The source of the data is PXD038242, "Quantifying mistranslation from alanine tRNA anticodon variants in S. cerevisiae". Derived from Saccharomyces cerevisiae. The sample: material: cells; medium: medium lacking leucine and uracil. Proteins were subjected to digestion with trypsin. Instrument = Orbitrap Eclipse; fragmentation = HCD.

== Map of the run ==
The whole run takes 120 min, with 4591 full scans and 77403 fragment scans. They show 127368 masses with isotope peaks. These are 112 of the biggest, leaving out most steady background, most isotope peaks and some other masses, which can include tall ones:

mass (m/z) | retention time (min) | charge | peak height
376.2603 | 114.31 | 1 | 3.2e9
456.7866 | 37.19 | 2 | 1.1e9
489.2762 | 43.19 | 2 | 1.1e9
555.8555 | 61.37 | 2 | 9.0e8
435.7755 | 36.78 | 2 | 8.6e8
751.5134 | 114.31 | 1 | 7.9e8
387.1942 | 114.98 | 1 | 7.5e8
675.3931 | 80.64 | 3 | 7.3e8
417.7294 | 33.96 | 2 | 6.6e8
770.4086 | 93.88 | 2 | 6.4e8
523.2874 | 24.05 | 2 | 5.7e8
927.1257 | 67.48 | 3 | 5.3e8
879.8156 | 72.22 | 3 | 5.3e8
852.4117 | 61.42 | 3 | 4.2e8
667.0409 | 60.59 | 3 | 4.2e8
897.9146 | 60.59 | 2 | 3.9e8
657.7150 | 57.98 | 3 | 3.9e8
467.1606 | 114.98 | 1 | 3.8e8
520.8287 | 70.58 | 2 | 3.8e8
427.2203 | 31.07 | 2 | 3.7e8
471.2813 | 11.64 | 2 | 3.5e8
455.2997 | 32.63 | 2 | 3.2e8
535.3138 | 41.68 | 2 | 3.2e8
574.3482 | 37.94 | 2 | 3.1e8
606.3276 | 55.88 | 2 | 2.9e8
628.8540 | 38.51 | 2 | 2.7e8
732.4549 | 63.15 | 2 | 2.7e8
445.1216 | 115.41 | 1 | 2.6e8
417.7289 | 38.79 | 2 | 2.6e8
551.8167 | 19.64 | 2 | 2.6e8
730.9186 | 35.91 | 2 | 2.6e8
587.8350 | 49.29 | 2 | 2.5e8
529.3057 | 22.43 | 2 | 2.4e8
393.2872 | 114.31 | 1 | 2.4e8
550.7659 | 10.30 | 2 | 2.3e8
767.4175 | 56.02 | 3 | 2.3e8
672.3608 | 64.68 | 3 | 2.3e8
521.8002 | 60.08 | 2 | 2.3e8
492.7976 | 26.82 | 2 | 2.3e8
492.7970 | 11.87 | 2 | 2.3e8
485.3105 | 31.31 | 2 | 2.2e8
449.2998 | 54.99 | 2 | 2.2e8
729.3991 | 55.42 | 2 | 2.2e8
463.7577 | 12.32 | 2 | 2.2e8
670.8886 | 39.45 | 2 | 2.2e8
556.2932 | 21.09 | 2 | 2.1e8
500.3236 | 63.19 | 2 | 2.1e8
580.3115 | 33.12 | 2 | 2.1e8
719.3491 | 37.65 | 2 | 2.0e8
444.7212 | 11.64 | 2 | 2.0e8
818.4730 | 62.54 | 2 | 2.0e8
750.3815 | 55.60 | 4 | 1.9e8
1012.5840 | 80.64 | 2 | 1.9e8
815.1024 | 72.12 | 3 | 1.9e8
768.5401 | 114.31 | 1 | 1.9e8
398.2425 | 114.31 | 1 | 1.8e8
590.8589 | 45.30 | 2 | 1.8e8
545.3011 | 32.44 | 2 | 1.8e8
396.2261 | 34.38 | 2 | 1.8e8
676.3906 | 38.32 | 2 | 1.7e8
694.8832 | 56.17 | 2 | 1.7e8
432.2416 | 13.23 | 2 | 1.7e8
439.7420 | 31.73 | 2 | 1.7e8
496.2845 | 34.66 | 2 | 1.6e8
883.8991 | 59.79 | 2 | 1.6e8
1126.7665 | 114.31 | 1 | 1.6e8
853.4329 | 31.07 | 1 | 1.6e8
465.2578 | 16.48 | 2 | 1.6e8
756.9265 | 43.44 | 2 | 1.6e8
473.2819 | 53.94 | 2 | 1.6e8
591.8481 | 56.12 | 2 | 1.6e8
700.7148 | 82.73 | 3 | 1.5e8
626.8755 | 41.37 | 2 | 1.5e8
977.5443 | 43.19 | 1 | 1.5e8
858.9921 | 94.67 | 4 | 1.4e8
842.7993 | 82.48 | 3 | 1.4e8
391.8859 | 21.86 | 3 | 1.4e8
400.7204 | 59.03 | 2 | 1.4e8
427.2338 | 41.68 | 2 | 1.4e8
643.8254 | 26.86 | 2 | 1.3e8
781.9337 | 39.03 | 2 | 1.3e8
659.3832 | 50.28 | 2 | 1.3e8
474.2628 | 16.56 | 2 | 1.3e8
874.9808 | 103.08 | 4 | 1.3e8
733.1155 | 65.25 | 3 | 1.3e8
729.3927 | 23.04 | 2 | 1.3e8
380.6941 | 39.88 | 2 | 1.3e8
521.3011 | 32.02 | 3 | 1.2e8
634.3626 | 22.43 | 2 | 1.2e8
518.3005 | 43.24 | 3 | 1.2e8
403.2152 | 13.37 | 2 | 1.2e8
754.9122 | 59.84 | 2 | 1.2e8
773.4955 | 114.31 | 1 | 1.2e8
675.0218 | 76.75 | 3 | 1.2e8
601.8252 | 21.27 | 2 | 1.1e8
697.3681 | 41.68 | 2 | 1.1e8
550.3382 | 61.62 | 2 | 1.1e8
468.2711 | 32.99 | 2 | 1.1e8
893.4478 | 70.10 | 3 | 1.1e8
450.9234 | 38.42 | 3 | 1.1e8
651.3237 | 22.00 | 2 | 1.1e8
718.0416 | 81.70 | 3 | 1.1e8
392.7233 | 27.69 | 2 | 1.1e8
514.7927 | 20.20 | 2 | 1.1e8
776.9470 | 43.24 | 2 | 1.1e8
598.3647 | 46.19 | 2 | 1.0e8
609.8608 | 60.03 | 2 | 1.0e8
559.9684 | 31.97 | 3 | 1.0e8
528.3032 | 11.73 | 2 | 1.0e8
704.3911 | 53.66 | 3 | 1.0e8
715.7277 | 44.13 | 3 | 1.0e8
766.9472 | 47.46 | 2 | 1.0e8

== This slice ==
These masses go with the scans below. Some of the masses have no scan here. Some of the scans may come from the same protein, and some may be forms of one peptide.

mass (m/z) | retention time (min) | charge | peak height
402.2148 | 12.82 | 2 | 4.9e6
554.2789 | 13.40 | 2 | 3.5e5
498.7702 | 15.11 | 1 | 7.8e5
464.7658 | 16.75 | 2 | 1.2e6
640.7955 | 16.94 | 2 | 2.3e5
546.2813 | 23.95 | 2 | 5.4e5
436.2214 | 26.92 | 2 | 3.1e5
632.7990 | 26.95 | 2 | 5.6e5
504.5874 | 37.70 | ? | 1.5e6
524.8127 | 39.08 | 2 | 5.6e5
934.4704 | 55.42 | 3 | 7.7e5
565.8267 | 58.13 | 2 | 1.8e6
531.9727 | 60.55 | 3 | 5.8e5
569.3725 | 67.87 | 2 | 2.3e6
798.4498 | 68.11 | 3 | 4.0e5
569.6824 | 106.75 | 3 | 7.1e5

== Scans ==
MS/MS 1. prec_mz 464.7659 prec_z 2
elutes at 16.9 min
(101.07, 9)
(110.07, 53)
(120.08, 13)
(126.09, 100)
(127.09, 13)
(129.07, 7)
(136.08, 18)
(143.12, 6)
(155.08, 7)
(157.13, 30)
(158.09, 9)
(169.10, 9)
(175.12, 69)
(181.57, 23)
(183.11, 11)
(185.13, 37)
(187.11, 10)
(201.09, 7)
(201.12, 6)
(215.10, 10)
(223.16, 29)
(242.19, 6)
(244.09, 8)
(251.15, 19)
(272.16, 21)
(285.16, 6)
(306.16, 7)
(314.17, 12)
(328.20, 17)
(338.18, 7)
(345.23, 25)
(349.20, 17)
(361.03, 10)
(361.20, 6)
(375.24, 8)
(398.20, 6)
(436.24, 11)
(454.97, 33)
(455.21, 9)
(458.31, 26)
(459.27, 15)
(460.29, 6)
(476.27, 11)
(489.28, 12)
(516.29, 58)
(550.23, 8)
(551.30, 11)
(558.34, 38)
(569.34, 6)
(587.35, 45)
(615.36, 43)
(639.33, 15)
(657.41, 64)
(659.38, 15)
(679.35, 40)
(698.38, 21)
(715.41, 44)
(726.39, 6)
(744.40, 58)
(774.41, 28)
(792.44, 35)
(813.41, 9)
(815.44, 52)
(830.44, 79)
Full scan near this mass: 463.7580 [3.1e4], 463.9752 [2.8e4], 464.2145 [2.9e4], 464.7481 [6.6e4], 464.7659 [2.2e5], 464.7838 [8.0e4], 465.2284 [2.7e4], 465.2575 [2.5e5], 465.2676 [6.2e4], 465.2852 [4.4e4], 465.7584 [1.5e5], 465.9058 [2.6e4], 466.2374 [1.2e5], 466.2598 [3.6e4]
Assigned peaks: 126.09 = Imm-K(ac)-NH3, 143.12 = Imm-K(ac), 157.13 = a2+, 158.09 = y1-NH3+, 175.12 = y1+, 185.13 = b2+, 314.17 = b3+, 328.20 = y2-NH3+, 345.23 = y2+, 459.27 = y3+, 516.29 = y4+, 615.36 = y5+, 726.39 = y6-H2O+, 744.40 = y6+, 815.44 = y7+
Potential peptides:
#1 IAEVGNK[+42.0106]R - confident
Protein: Exosome complex component RRP4 (RRP4, P38792)

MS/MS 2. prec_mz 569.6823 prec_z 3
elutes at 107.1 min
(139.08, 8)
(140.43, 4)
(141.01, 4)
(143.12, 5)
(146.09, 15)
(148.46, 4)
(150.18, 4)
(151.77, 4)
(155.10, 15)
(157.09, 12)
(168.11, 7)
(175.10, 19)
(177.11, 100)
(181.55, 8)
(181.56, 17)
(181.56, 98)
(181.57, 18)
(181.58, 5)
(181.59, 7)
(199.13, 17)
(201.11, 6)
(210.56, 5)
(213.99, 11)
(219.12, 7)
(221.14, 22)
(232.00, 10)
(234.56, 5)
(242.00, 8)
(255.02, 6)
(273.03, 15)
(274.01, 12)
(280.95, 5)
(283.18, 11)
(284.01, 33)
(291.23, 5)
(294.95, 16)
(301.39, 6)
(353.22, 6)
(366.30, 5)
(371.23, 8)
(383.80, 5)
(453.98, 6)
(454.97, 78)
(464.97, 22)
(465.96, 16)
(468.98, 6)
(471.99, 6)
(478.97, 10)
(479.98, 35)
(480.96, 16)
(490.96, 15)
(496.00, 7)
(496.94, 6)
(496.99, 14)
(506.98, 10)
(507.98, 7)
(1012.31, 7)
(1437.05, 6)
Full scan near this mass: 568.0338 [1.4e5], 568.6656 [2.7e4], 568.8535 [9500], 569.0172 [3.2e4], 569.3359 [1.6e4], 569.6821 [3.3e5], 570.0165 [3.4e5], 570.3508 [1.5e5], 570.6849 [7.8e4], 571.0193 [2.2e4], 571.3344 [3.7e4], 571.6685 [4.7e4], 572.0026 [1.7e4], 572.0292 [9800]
Assigned peaks: no ion series assigned
Potential peptides: not identified

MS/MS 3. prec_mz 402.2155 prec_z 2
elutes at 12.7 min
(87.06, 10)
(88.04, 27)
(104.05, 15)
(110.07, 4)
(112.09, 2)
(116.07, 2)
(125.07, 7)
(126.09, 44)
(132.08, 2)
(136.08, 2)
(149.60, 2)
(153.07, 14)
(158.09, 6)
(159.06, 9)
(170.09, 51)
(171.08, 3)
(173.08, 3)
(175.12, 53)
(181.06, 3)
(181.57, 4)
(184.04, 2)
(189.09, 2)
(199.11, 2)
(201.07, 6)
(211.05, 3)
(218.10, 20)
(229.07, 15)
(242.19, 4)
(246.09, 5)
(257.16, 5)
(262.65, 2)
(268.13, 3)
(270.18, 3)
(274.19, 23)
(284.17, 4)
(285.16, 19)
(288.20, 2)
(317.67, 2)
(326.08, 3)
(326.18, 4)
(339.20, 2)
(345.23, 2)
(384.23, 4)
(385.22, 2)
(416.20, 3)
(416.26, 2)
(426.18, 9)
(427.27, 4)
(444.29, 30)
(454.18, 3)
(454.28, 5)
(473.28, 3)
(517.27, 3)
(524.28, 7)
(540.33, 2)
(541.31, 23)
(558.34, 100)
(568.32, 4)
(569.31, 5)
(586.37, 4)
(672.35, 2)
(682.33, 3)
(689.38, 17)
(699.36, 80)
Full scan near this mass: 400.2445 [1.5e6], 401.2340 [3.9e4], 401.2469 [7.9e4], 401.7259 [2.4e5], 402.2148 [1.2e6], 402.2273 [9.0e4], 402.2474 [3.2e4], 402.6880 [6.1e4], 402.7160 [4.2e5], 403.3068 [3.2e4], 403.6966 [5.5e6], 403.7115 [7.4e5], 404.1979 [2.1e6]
Assigned peaks: no ion series assigned
Potential peptides: unassigned

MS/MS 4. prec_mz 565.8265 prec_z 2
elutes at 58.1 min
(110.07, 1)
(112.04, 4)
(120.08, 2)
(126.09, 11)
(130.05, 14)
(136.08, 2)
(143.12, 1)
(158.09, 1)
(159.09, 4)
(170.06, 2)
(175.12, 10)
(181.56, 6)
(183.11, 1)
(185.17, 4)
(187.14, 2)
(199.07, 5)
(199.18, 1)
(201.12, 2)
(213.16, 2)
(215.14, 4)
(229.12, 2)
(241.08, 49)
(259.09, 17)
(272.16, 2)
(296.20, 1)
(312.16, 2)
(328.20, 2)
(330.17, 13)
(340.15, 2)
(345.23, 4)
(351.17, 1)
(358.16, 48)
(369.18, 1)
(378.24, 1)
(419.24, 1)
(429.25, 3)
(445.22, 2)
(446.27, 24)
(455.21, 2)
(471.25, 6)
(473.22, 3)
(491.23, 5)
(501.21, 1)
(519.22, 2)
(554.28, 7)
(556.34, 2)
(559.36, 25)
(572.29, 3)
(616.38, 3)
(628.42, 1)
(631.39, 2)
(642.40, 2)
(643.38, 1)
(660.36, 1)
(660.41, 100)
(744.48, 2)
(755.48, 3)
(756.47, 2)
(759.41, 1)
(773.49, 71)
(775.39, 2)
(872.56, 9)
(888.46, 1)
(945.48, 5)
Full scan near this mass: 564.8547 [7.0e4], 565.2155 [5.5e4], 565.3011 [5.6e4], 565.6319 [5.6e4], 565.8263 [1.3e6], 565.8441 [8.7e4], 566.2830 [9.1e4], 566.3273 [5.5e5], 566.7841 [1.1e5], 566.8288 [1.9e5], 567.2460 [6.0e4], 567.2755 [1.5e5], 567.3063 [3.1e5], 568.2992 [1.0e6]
Assigned peaks: 126.09 = Imm-K(ac)-NH3, 130.05 = b1+, 143.12 = Imm-K(ac), 158.09 = y1-NH3+, 175.12 = y1+, 185.17 = internal-VI-CO, 187.14 = internal-IT-CO, 201.12 = internal-EV-CO, 213.16 = internal-VI, 215.14 = internal-IT, 229.12 = internal-EV, 241.08 = b2-H2O+, 259.09 = b2+, 272.16 = internal-TK[+42.0106], 328.20 = y2-NH3+, 330.17 = a3+, 340.15 = b3-H2O+, 345.23 = y2+, 358.16 = b3+, 378.24 = y6-H2O++, 429.25 = y3-NH3+, 446.27 = y3+, 471.25 = b4+, 554.28 = b5-H2O+, 559.36 = y4+, 572.29 = b5+, 642.40 = y5-H2O+, 643.38 = y5-NH3+, 660.41 = y5+, 755.48 = y6-H2O+, 773.49 = y6+, 872.56 = y7+
Potential peptides:
#1 [+42.0106]-SEVITITK[+42.0106]R - confident
Protein: Exosome complex component RRP4 (RRP4, P38792)

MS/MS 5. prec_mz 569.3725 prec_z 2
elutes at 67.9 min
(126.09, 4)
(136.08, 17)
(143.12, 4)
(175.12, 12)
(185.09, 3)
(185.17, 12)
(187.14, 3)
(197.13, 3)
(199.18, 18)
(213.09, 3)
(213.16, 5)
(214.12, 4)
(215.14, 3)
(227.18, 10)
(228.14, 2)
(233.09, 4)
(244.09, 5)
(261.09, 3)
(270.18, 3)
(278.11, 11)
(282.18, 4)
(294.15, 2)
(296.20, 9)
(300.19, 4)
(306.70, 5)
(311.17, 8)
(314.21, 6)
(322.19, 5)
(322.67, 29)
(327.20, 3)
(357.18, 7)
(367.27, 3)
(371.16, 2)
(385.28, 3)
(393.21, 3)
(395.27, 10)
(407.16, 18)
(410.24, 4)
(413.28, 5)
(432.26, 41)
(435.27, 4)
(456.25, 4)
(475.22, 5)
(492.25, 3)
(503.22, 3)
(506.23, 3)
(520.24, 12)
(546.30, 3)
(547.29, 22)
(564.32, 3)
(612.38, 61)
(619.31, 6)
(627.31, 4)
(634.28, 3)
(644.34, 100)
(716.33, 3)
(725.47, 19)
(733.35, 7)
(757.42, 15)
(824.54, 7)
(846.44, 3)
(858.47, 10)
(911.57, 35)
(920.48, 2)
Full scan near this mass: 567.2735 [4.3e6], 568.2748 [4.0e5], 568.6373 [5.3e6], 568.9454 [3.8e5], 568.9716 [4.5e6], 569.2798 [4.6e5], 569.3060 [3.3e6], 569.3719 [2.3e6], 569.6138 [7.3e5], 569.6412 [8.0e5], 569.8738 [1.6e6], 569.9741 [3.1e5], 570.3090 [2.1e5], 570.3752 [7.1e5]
Assigned peaks: 126.09 = Imm-K(ac)-NH3, 143.12 = Imm-K(ac), 175.12 = y1+, 199.18 = a2+, 227.18 = b2+, 282.18 = internal-LSV-H2O, 296.20 = b3-H2O+, 300.19 = internal-LSV, 306.70 = y5++, 314.21 = b3+, 385.28 = a4+, 395.27 = b4-H2O+, 413.28 = b4+, 612.38 = y5+, 725.47 = y6+, 824.54 = y7+, 911.57 = y8+
Potential peptides:
#1 LLSVIPLK[+42.0106]GR - confident
Protein: Exosome complex component RRP4 (RRP4, P38792)

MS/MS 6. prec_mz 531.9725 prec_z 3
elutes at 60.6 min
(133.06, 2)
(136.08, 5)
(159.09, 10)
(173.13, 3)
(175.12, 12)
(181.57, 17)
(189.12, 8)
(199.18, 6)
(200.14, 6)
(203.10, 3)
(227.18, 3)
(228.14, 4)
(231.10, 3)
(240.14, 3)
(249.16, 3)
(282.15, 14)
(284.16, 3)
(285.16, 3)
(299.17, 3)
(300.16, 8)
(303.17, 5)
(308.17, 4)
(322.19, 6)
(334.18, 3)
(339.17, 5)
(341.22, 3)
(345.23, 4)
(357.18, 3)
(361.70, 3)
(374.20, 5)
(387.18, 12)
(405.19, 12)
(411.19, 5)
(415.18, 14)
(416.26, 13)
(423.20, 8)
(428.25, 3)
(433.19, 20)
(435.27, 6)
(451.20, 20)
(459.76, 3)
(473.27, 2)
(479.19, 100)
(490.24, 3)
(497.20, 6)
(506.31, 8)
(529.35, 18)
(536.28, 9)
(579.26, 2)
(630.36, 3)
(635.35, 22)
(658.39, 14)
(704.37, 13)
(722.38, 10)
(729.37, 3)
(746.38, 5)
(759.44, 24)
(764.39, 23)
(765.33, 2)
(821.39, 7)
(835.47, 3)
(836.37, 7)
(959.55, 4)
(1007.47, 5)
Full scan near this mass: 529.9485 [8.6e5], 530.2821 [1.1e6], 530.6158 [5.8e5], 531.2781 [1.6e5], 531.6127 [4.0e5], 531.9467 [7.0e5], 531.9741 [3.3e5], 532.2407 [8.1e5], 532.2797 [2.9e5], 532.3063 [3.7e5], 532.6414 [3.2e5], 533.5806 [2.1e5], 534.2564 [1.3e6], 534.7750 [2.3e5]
Assigned peaks: 175.12 = y1+, 308.17 = b2+, 345.23 = y2+, 361.70 = b6++, 405.19 = b3-H2O+, 416.26 = y3+, 423.20 = b3+, 428.25 = y7-NH3++, 459.76 = b8-H2O++, 529.35 = y4+, 536.28 = b4+, 635.35 = b5+, 658.39 = y5+, 704.37 = b6-H2O+, 722.38 = b6+, 759.44 = y6+, 835.47 = b7+, 959.55 = y8+
Potential peptides:
#1 HK[+42.0106]DLVSITELAK[+42.0106]R - probable
Protein: Kynurenine 3-monooxygenase (BNA4, P38169)

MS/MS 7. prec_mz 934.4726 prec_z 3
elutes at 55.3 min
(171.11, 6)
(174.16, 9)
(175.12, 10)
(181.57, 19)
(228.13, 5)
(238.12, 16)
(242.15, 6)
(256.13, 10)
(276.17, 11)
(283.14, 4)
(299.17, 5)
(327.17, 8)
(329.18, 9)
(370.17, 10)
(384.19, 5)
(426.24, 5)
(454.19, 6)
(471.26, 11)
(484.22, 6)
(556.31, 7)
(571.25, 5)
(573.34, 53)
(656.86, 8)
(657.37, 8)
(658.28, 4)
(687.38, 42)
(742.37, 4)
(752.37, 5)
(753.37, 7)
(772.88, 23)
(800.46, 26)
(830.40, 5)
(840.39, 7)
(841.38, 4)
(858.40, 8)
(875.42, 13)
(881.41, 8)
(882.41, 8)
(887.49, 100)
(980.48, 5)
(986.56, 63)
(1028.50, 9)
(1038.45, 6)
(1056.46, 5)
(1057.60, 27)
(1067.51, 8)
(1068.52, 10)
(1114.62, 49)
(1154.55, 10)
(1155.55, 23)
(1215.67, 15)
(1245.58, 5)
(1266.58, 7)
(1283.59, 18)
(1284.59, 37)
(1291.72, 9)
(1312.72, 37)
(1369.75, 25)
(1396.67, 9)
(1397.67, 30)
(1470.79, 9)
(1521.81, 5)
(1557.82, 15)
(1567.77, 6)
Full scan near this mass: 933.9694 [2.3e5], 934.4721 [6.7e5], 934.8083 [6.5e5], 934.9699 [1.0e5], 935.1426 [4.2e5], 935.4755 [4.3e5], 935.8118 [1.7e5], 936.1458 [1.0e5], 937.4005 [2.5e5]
Assigned peaks: 171.11 = internal-AV, 175.12 = y1+, 228.13 = internal-LN, 238.12 = internal-PSA-H2O, 256.13 = internal-PSA, 276.17 = y2+, 327.17 = internal-PTGA, 329.18 = internal-TGAV, 370.17 = internal-PSAN, 426.24 = internal-PTGAV, 454.19 = b5-H2O+, 484.22 = internal-PSANN, 556.31 = y5-NH3+, 571.25 = internal-PSANNS, 573.34 = y5+, 656.86 = y13++, 657.37 = y13++ M+1, 687.38 = y6+, 800.46 = y7+, 887.49 = y8+, 986.56 = y9+, 1056.46 = b11-H2O+, 1057.60 = y10+, 1114.62 = y11+, 1215.67 = y12+, 1312.72 = y13+, 1369.75 = y14+, 1470.79 = y15+, 1557.82 = y16+
Potential peptides:
#1 DTPSANNSSSIK[+42.0106]STGPTGAVSLNPSITR - confident
Protein: Exosome complex component RRP4 (RRP4, P38792)

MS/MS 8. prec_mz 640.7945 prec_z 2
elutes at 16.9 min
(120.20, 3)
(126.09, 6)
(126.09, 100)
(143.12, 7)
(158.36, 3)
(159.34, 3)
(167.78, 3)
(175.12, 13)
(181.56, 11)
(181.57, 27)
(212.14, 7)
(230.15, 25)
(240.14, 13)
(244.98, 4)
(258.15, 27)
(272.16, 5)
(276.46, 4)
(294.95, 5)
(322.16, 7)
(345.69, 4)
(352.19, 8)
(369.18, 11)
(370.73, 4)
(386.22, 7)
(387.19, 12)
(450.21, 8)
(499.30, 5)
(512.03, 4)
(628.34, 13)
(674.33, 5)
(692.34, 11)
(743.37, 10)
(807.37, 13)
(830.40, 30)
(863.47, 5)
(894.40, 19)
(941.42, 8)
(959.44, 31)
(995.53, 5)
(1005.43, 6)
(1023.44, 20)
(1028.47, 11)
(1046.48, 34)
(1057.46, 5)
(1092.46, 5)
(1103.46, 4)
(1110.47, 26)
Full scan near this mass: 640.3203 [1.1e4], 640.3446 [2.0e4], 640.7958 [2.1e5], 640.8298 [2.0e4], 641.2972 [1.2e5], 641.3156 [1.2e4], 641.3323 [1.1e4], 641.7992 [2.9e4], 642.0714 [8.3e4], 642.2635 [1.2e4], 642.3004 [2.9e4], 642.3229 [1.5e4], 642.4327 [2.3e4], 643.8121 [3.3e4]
Assigned peaks: 126.09 = Imm-K(ac)-NH3, 143.12 = a1+, 175.12 = y1+, 230.15 = a2+, 240.14 = b2-H2O+, 258.15 = b2+, 322.16 = y2+, 369.18 = b3-H2O+, 386.22 = y3-CH4SO+, 387.19 = b3+, 450.21 = y3+, 499.30 = y4-CH4SO+, 628.34 = y5-CH4SO+, 674.33 = y5-H2O+, 692.34 = y5+, 743.37 = y6-CH4SO+, 807.37 = y6+, 830.40 = y7-CH4SO+, 894.40 = y7+, 941.42 = b8-H2O+, 959.44 = y8-CH4SO+, 1005.43 = y8-H2O+, 1023.44 = y8+, 1046.48 = y9-CH4SO+, 1092.46 = y9-H2O+, 1110.47 = y9+
Potential peptides:
#1 K[+42.0106]SESDELQM[+15.9949]R - confident
Protein: Exosome complex component RRP4 (RRP4, P38792)

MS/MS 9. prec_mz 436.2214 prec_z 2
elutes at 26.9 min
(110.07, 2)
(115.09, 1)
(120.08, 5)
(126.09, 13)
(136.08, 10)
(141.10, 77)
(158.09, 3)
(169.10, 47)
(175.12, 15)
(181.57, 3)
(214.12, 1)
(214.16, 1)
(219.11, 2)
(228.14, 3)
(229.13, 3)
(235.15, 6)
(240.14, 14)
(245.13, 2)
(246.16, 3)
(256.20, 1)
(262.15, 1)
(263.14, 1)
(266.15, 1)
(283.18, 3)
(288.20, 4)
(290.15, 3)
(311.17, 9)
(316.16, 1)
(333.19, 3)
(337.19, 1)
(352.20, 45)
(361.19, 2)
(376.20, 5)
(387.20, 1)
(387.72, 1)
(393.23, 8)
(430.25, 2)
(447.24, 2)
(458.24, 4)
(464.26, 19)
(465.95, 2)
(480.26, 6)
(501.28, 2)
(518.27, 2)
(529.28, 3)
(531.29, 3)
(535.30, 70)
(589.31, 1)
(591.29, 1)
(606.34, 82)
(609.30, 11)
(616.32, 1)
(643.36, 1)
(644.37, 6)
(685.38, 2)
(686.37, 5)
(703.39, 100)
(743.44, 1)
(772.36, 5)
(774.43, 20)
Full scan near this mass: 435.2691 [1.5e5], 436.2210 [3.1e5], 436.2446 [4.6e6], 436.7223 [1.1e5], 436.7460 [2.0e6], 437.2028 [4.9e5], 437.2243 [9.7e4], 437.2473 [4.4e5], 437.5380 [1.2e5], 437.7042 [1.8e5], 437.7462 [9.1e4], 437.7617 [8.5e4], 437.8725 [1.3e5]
Assigned peaks: 120.08 = Imm-F, 136.08 = Imm-Y, 158.09 = y1-NH3+, 175.12 = y1+, 235.15 = a2+, 245.13 = b2-H2O+, 262.15 = y2+, 263.14 = b2+, 316.16 = y3-NH3+, 333.19 = y3+, 480.26 = y4+, 591.29 = y5-H2O+, 609.30 = y5+, 772.36 = y6+
Potential peptides:
#1 VYEFASR - probable
Protein: Putative cystathionine gamma-synthase YML082W (YML082W, Q04533)

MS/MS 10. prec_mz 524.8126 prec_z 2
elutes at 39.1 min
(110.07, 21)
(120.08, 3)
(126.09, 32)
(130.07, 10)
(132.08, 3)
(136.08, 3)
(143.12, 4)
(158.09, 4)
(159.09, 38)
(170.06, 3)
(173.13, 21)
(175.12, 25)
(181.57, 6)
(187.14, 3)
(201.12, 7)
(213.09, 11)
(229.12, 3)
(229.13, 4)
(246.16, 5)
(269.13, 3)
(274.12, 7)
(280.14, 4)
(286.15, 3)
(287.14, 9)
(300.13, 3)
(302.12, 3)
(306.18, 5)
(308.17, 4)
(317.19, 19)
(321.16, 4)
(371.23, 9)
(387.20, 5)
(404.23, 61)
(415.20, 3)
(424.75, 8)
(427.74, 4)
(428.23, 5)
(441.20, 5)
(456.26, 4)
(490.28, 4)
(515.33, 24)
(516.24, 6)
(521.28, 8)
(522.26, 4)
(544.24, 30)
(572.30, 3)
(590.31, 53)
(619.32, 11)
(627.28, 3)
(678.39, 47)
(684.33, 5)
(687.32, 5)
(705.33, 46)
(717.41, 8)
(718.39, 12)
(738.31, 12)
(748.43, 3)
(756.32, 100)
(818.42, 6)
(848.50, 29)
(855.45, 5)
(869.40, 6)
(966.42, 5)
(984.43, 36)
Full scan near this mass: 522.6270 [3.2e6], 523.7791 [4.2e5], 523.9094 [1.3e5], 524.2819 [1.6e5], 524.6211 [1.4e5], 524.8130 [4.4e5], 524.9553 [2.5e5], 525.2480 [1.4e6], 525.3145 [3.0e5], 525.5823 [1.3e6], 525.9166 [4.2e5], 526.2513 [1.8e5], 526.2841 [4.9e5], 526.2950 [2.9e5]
Assigned peaks: 126.09 = Imm-K(ac)-NH3, 136.08 = Imm-Y, 143.12 = Imm-K(ac), 158.09 = y1-NH3+, 173.13 = a2+, 175.12 = y1+, 201.12 = b2+, 371.23 = b3+, 424.75 = y6++, 515.33 = y4+, 678.39 = y5+, 848.50 = y6+
Potential peptides:
#1 SLK[+42.0106]YGK[+42.0106]LR - probable
Protein: Exosome complex component RRP4 (RRP4, P38792)

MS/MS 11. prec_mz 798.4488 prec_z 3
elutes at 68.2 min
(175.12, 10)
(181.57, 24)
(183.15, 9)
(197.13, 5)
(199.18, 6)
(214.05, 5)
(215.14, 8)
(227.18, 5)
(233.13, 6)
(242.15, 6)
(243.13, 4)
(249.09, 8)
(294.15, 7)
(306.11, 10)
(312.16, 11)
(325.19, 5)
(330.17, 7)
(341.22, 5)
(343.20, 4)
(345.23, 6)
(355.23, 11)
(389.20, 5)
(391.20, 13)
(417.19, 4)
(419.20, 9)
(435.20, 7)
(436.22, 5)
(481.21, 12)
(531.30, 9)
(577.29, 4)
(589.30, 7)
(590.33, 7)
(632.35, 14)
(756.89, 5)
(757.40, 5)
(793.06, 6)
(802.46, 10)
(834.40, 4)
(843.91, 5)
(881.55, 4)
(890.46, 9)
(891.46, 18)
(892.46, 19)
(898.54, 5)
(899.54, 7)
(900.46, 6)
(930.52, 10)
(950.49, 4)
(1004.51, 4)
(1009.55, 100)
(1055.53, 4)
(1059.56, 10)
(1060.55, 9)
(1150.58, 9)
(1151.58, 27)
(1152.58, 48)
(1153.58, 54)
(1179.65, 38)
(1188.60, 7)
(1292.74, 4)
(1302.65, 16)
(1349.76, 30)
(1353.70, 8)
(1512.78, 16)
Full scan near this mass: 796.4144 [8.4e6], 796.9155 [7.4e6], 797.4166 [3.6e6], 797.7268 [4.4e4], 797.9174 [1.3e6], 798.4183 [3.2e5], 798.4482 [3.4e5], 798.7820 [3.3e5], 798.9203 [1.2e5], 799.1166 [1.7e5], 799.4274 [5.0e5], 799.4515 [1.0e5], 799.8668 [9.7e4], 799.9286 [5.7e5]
Assigned peaks: 175.12 = y1+, 199.18 = a2+, 227.18 = b2+, 345.23 = y2+, 355.23 = b3+, 531.30 = y3+, 632.35 = y4+, 756.89 = y11++, 757.40 = y11++ M+1, 802.46 = y5+, 881.55 = b8+, 930.52 = y6+, 1059.56 = y7+, 1188.60 = y8+, 1302.65 = y9+, 1512.78 = y11+
Potential peptides:
#1 ILQLATAK[+42.0106]PINEEQK[+42.0106]TWK[+42.0106]R - probable
Protein: Putative cystathionine gamma-synthase YML082W (YML082W, Q04533)

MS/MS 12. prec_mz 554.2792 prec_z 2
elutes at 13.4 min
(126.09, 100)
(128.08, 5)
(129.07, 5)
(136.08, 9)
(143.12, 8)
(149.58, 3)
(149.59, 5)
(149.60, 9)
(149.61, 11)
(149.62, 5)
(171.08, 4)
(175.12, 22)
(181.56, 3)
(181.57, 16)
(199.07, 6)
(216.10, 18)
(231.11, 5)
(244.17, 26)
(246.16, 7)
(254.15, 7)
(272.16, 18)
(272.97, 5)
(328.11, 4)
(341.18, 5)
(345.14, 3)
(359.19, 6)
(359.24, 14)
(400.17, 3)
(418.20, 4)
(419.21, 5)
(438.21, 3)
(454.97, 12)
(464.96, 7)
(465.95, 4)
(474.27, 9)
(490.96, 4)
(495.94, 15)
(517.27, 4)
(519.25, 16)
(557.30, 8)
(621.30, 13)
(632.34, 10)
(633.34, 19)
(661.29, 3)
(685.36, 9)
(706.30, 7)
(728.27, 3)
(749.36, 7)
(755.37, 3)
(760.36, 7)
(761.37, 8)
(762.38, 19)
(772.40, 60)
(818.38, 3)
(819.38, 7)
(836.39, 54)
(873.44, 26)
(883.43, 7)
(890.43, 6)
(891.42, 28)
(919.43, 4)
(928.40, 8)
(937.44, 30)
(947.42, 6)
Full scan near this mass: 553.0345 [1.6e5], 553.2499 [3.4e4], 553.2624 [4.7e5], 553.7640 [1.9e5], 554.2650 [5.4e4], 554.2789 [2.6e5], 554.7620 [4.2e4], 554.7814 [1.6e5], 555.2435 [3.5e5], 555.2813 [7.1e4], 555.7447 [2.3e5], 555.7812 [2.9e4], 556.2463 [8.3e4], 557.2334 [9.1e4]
Assigned peaks: 126.09 = Imm-K(ac)-NH3, 143.12 = a1+, 175.12 = y1+, 244.17 = a2+, 246.16 = y2+, 254.15 = b2-H2O+, 272.16 = b2+, 341.18 = b3-H2O+, 359.19 = b3+, 359.24 = y3+, 474.27 = y4+, 557.30 = y5-CH4SO+, 621.30 = y5+, 685.36 = y6-CH4SO+, 749.36 = y6+, 772.40 = y7-CH4SO+, 818.38 = y7-H2O+, 836.39 = y7+, 873.44 = y8-CH4SO+, 919.43 = y8-H2O+, 937.44 = y8+
Potential peptides:
#1 K[+42.0106]TSQM[+15.9949]DLAR - confident
Protein: Exosome complex component RRP4 (RRP4, P38792)
Further peaks fit a co-eluting peptide: TNEELTNER [z=2] - 216.10 = b2+, 345.14 = b3+, 418.20 = y3+, 519.25 = y4+, 632.34 = y5+, 761.37 = y6+, 890.43 = y7+

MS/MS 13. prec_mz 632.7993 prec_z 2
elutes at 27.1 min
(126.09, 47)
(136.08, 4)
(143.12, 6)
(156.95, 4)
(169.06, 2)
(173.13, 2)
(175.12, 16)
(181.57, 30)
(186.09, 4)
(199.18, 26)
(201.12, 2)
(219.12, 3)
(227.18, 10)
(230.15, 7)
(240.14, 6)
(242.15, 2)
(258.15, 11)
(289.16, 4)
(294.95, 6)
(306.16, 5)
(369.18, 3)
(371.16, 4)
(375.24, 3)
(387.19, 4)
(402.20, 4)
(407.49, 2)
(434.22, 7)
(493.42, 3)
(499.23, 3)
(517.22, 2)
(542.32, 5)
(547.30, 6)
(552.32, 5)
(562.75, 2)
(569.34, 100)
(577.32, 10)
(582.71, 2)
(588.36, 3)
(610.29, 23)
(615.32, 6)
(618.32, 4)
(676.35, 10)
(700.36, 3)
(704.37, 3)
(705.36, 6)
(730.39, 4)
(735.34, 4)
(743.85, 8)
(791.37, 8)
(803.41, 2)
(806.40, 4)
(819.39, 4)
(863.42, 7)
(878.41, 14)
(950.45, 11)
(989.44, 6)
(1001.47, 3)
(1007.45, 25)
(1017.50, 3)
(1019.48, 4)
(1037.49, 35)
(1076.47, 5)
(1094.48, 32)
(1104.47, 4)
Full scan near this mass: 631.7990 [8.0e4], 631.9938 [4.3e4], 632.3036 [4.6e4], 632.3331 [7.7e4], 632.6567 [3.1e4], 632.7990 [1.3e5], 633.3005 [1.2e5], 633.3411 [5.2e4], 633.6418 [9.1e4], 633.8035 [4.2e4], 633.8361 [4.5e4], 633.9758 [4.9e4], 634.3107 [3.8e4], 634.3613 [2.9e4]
Compared with scan 8, this peptide measures about 15.99 Da lighter. Shared peaks include scan 8's b2+, b3+ and y1+. Moved by the same mass: that scan's y2+ to 306.16, y3+ to 434.22, y5+ to 676.35, y6+ to 791.37, y7+ to 878.41.
Assigned peaks: 126.09 = Imm-K(ac)-NH3, 143.12 = a1+, 175.12 = y1+, 230.15 = a2+, 240.14 = b2-H2O+, 258.15 = b2+, 306.16 = y2+, 369.18 = b3-H2O+, 387.19 = b3+, 434.22 = y3+, 547.30 = y4+, 676.35 = y5+, 791.37 = y6+, 878.41 = y7+, 989.44 = y8-H2O+, 1007.45 = y8+, 1076.47 = y9-H2O+, 1094.48 = y9+
Potential peptides:
#1 K[+42.0106]SESDELQMR - confident
Protein: Exosome complex component RRP4 (RRP4, P38792)

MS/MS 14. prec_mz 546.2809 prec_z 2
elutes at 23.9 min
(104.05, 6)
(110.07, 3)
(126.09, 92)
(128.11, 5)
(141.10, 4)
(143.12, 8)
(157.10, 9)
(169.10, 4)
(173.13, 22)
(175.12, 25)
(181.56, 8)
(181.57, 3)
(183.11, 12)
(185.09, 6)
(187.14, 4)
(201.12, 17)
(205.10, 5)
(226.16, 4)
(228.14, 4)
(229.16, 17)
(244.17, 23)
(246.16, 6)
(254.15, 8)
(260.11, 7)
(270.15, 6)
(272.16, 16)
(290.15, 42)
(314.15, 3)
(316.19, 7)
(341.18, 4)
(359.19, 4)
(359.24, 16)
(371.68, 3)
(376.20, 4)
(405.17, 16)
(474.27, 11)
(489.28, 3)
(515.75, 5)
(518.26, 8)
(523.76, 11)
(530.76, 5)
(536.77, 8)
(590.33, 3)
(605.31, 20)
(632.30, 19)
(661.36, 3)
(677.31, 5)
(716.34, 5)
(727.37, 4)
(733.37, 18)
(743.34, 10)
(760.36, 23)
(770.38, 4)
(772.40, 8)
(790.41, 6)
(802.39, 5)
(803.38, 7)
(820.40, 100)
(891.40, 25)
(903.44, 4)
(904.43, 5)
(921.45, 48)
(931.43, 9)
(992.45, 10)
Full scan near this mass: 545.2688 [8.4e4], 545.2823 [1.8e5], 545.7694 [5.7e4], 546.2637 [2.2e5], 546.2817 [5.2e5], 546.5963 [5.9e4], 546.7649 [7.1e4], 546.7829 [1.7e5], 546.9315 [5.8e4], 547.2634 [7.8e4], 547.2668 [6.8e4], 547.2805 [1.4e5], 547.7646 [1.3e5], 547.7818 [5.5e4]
Against scan 12, the neutral mass is about 16.00 Da lighter. Recurring here: scan 12's b2+, b3+, y1+, y2+, y3+ and y4+. Shifted by that mass: scan 12's y5+ to 605.31, y6+ to 733.37, y7+ to 820.40, y8+ to 921.45.
Assigned peaks: 104.05 = Imm-M, 126.09 = Imm-K(ac)-NH3, 143.12 = a1+, 175.12 = y1+, 244.17 = a2+, 246.16 = y2+, 254.15 = b2-H2O+, 260.11 = internal-QM, 272.16 = b2+, 341.18 = b3-H2O+, 359.19 = b3+, 359.24 = y3+, 474.27 = y4+, 605.31 = y5+, 716.34 = y6-NH3+, 733.37 = y6+, 802.39 = y7-H2O+, 820.40 = y7+, 903.44 = y8-H2O+, 904.43 = y8-NH3+, 921.45 = y8+
Potential peptides:
#1 K[+42.0106]TSQMDLAR - confident
Protein: Exosome complex component RRP4 (RRP4, P38792)

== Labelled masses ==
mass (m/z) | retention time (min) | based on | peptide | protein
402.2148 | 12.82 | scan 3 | no label | -
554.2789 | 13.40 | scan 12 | K[+42.0106]TSQM[+15.9949]DLAR | RRP4
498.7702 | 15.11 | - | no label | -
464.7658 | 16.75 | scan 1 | IAEVGNK[+42.0106]R | RRP4
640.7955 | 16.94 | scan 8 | K[+42.0106]SESDELQM[+15.9949]R | RRP4
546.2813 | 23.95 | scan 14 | K[+42.0106]TSQMDLAR | RRP4
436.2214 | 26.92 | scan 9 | VYEFASR | YML082W
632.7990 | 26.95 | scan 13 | K[+42.0106]SESDELQMR | RRP4
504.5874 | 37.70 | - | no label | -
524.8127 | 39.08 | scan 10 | SLK[+42.0106]YGK[+42.0106]LR | RRP4
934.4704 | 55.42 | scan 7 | DTPSANNSSSIK[+42.0106]STGPTGAVSLNPSITR | RRP4
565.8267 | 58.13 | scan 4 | [+42.0106]-SEVITITK[+42.0106]R | RRP4
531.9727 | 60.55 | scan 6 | HK[+42.0106]DLVSITELAK[+42.0106]R | BNA4
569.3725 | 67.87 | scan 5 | LLSVIPLK[+42.0106]GR | RRP4
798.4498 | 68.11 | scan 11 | ILQLATAK[+42.0106]PINEEQK[+42.0106]TWK[+42.0106]R | YML082W
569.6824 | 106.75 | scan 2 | no label | -

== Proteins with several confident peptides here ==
- Scans 1, 4, 5, 7, 8, 10, 12, 13 and 14: 7 peptides of Exosome complex component RRP4 (RRP4, P38792). These scans cover residues 2-10, 94-103, 116-123, 151-160, 188-195 and 235-271 of its 359 residues.
- Scans 9 and 11: 2 peptides of Putative cystathionine gamma-synthase YML082W (YML082W, Q04533). These scans cover residues 106-124 and 472-478 of its 649 residues.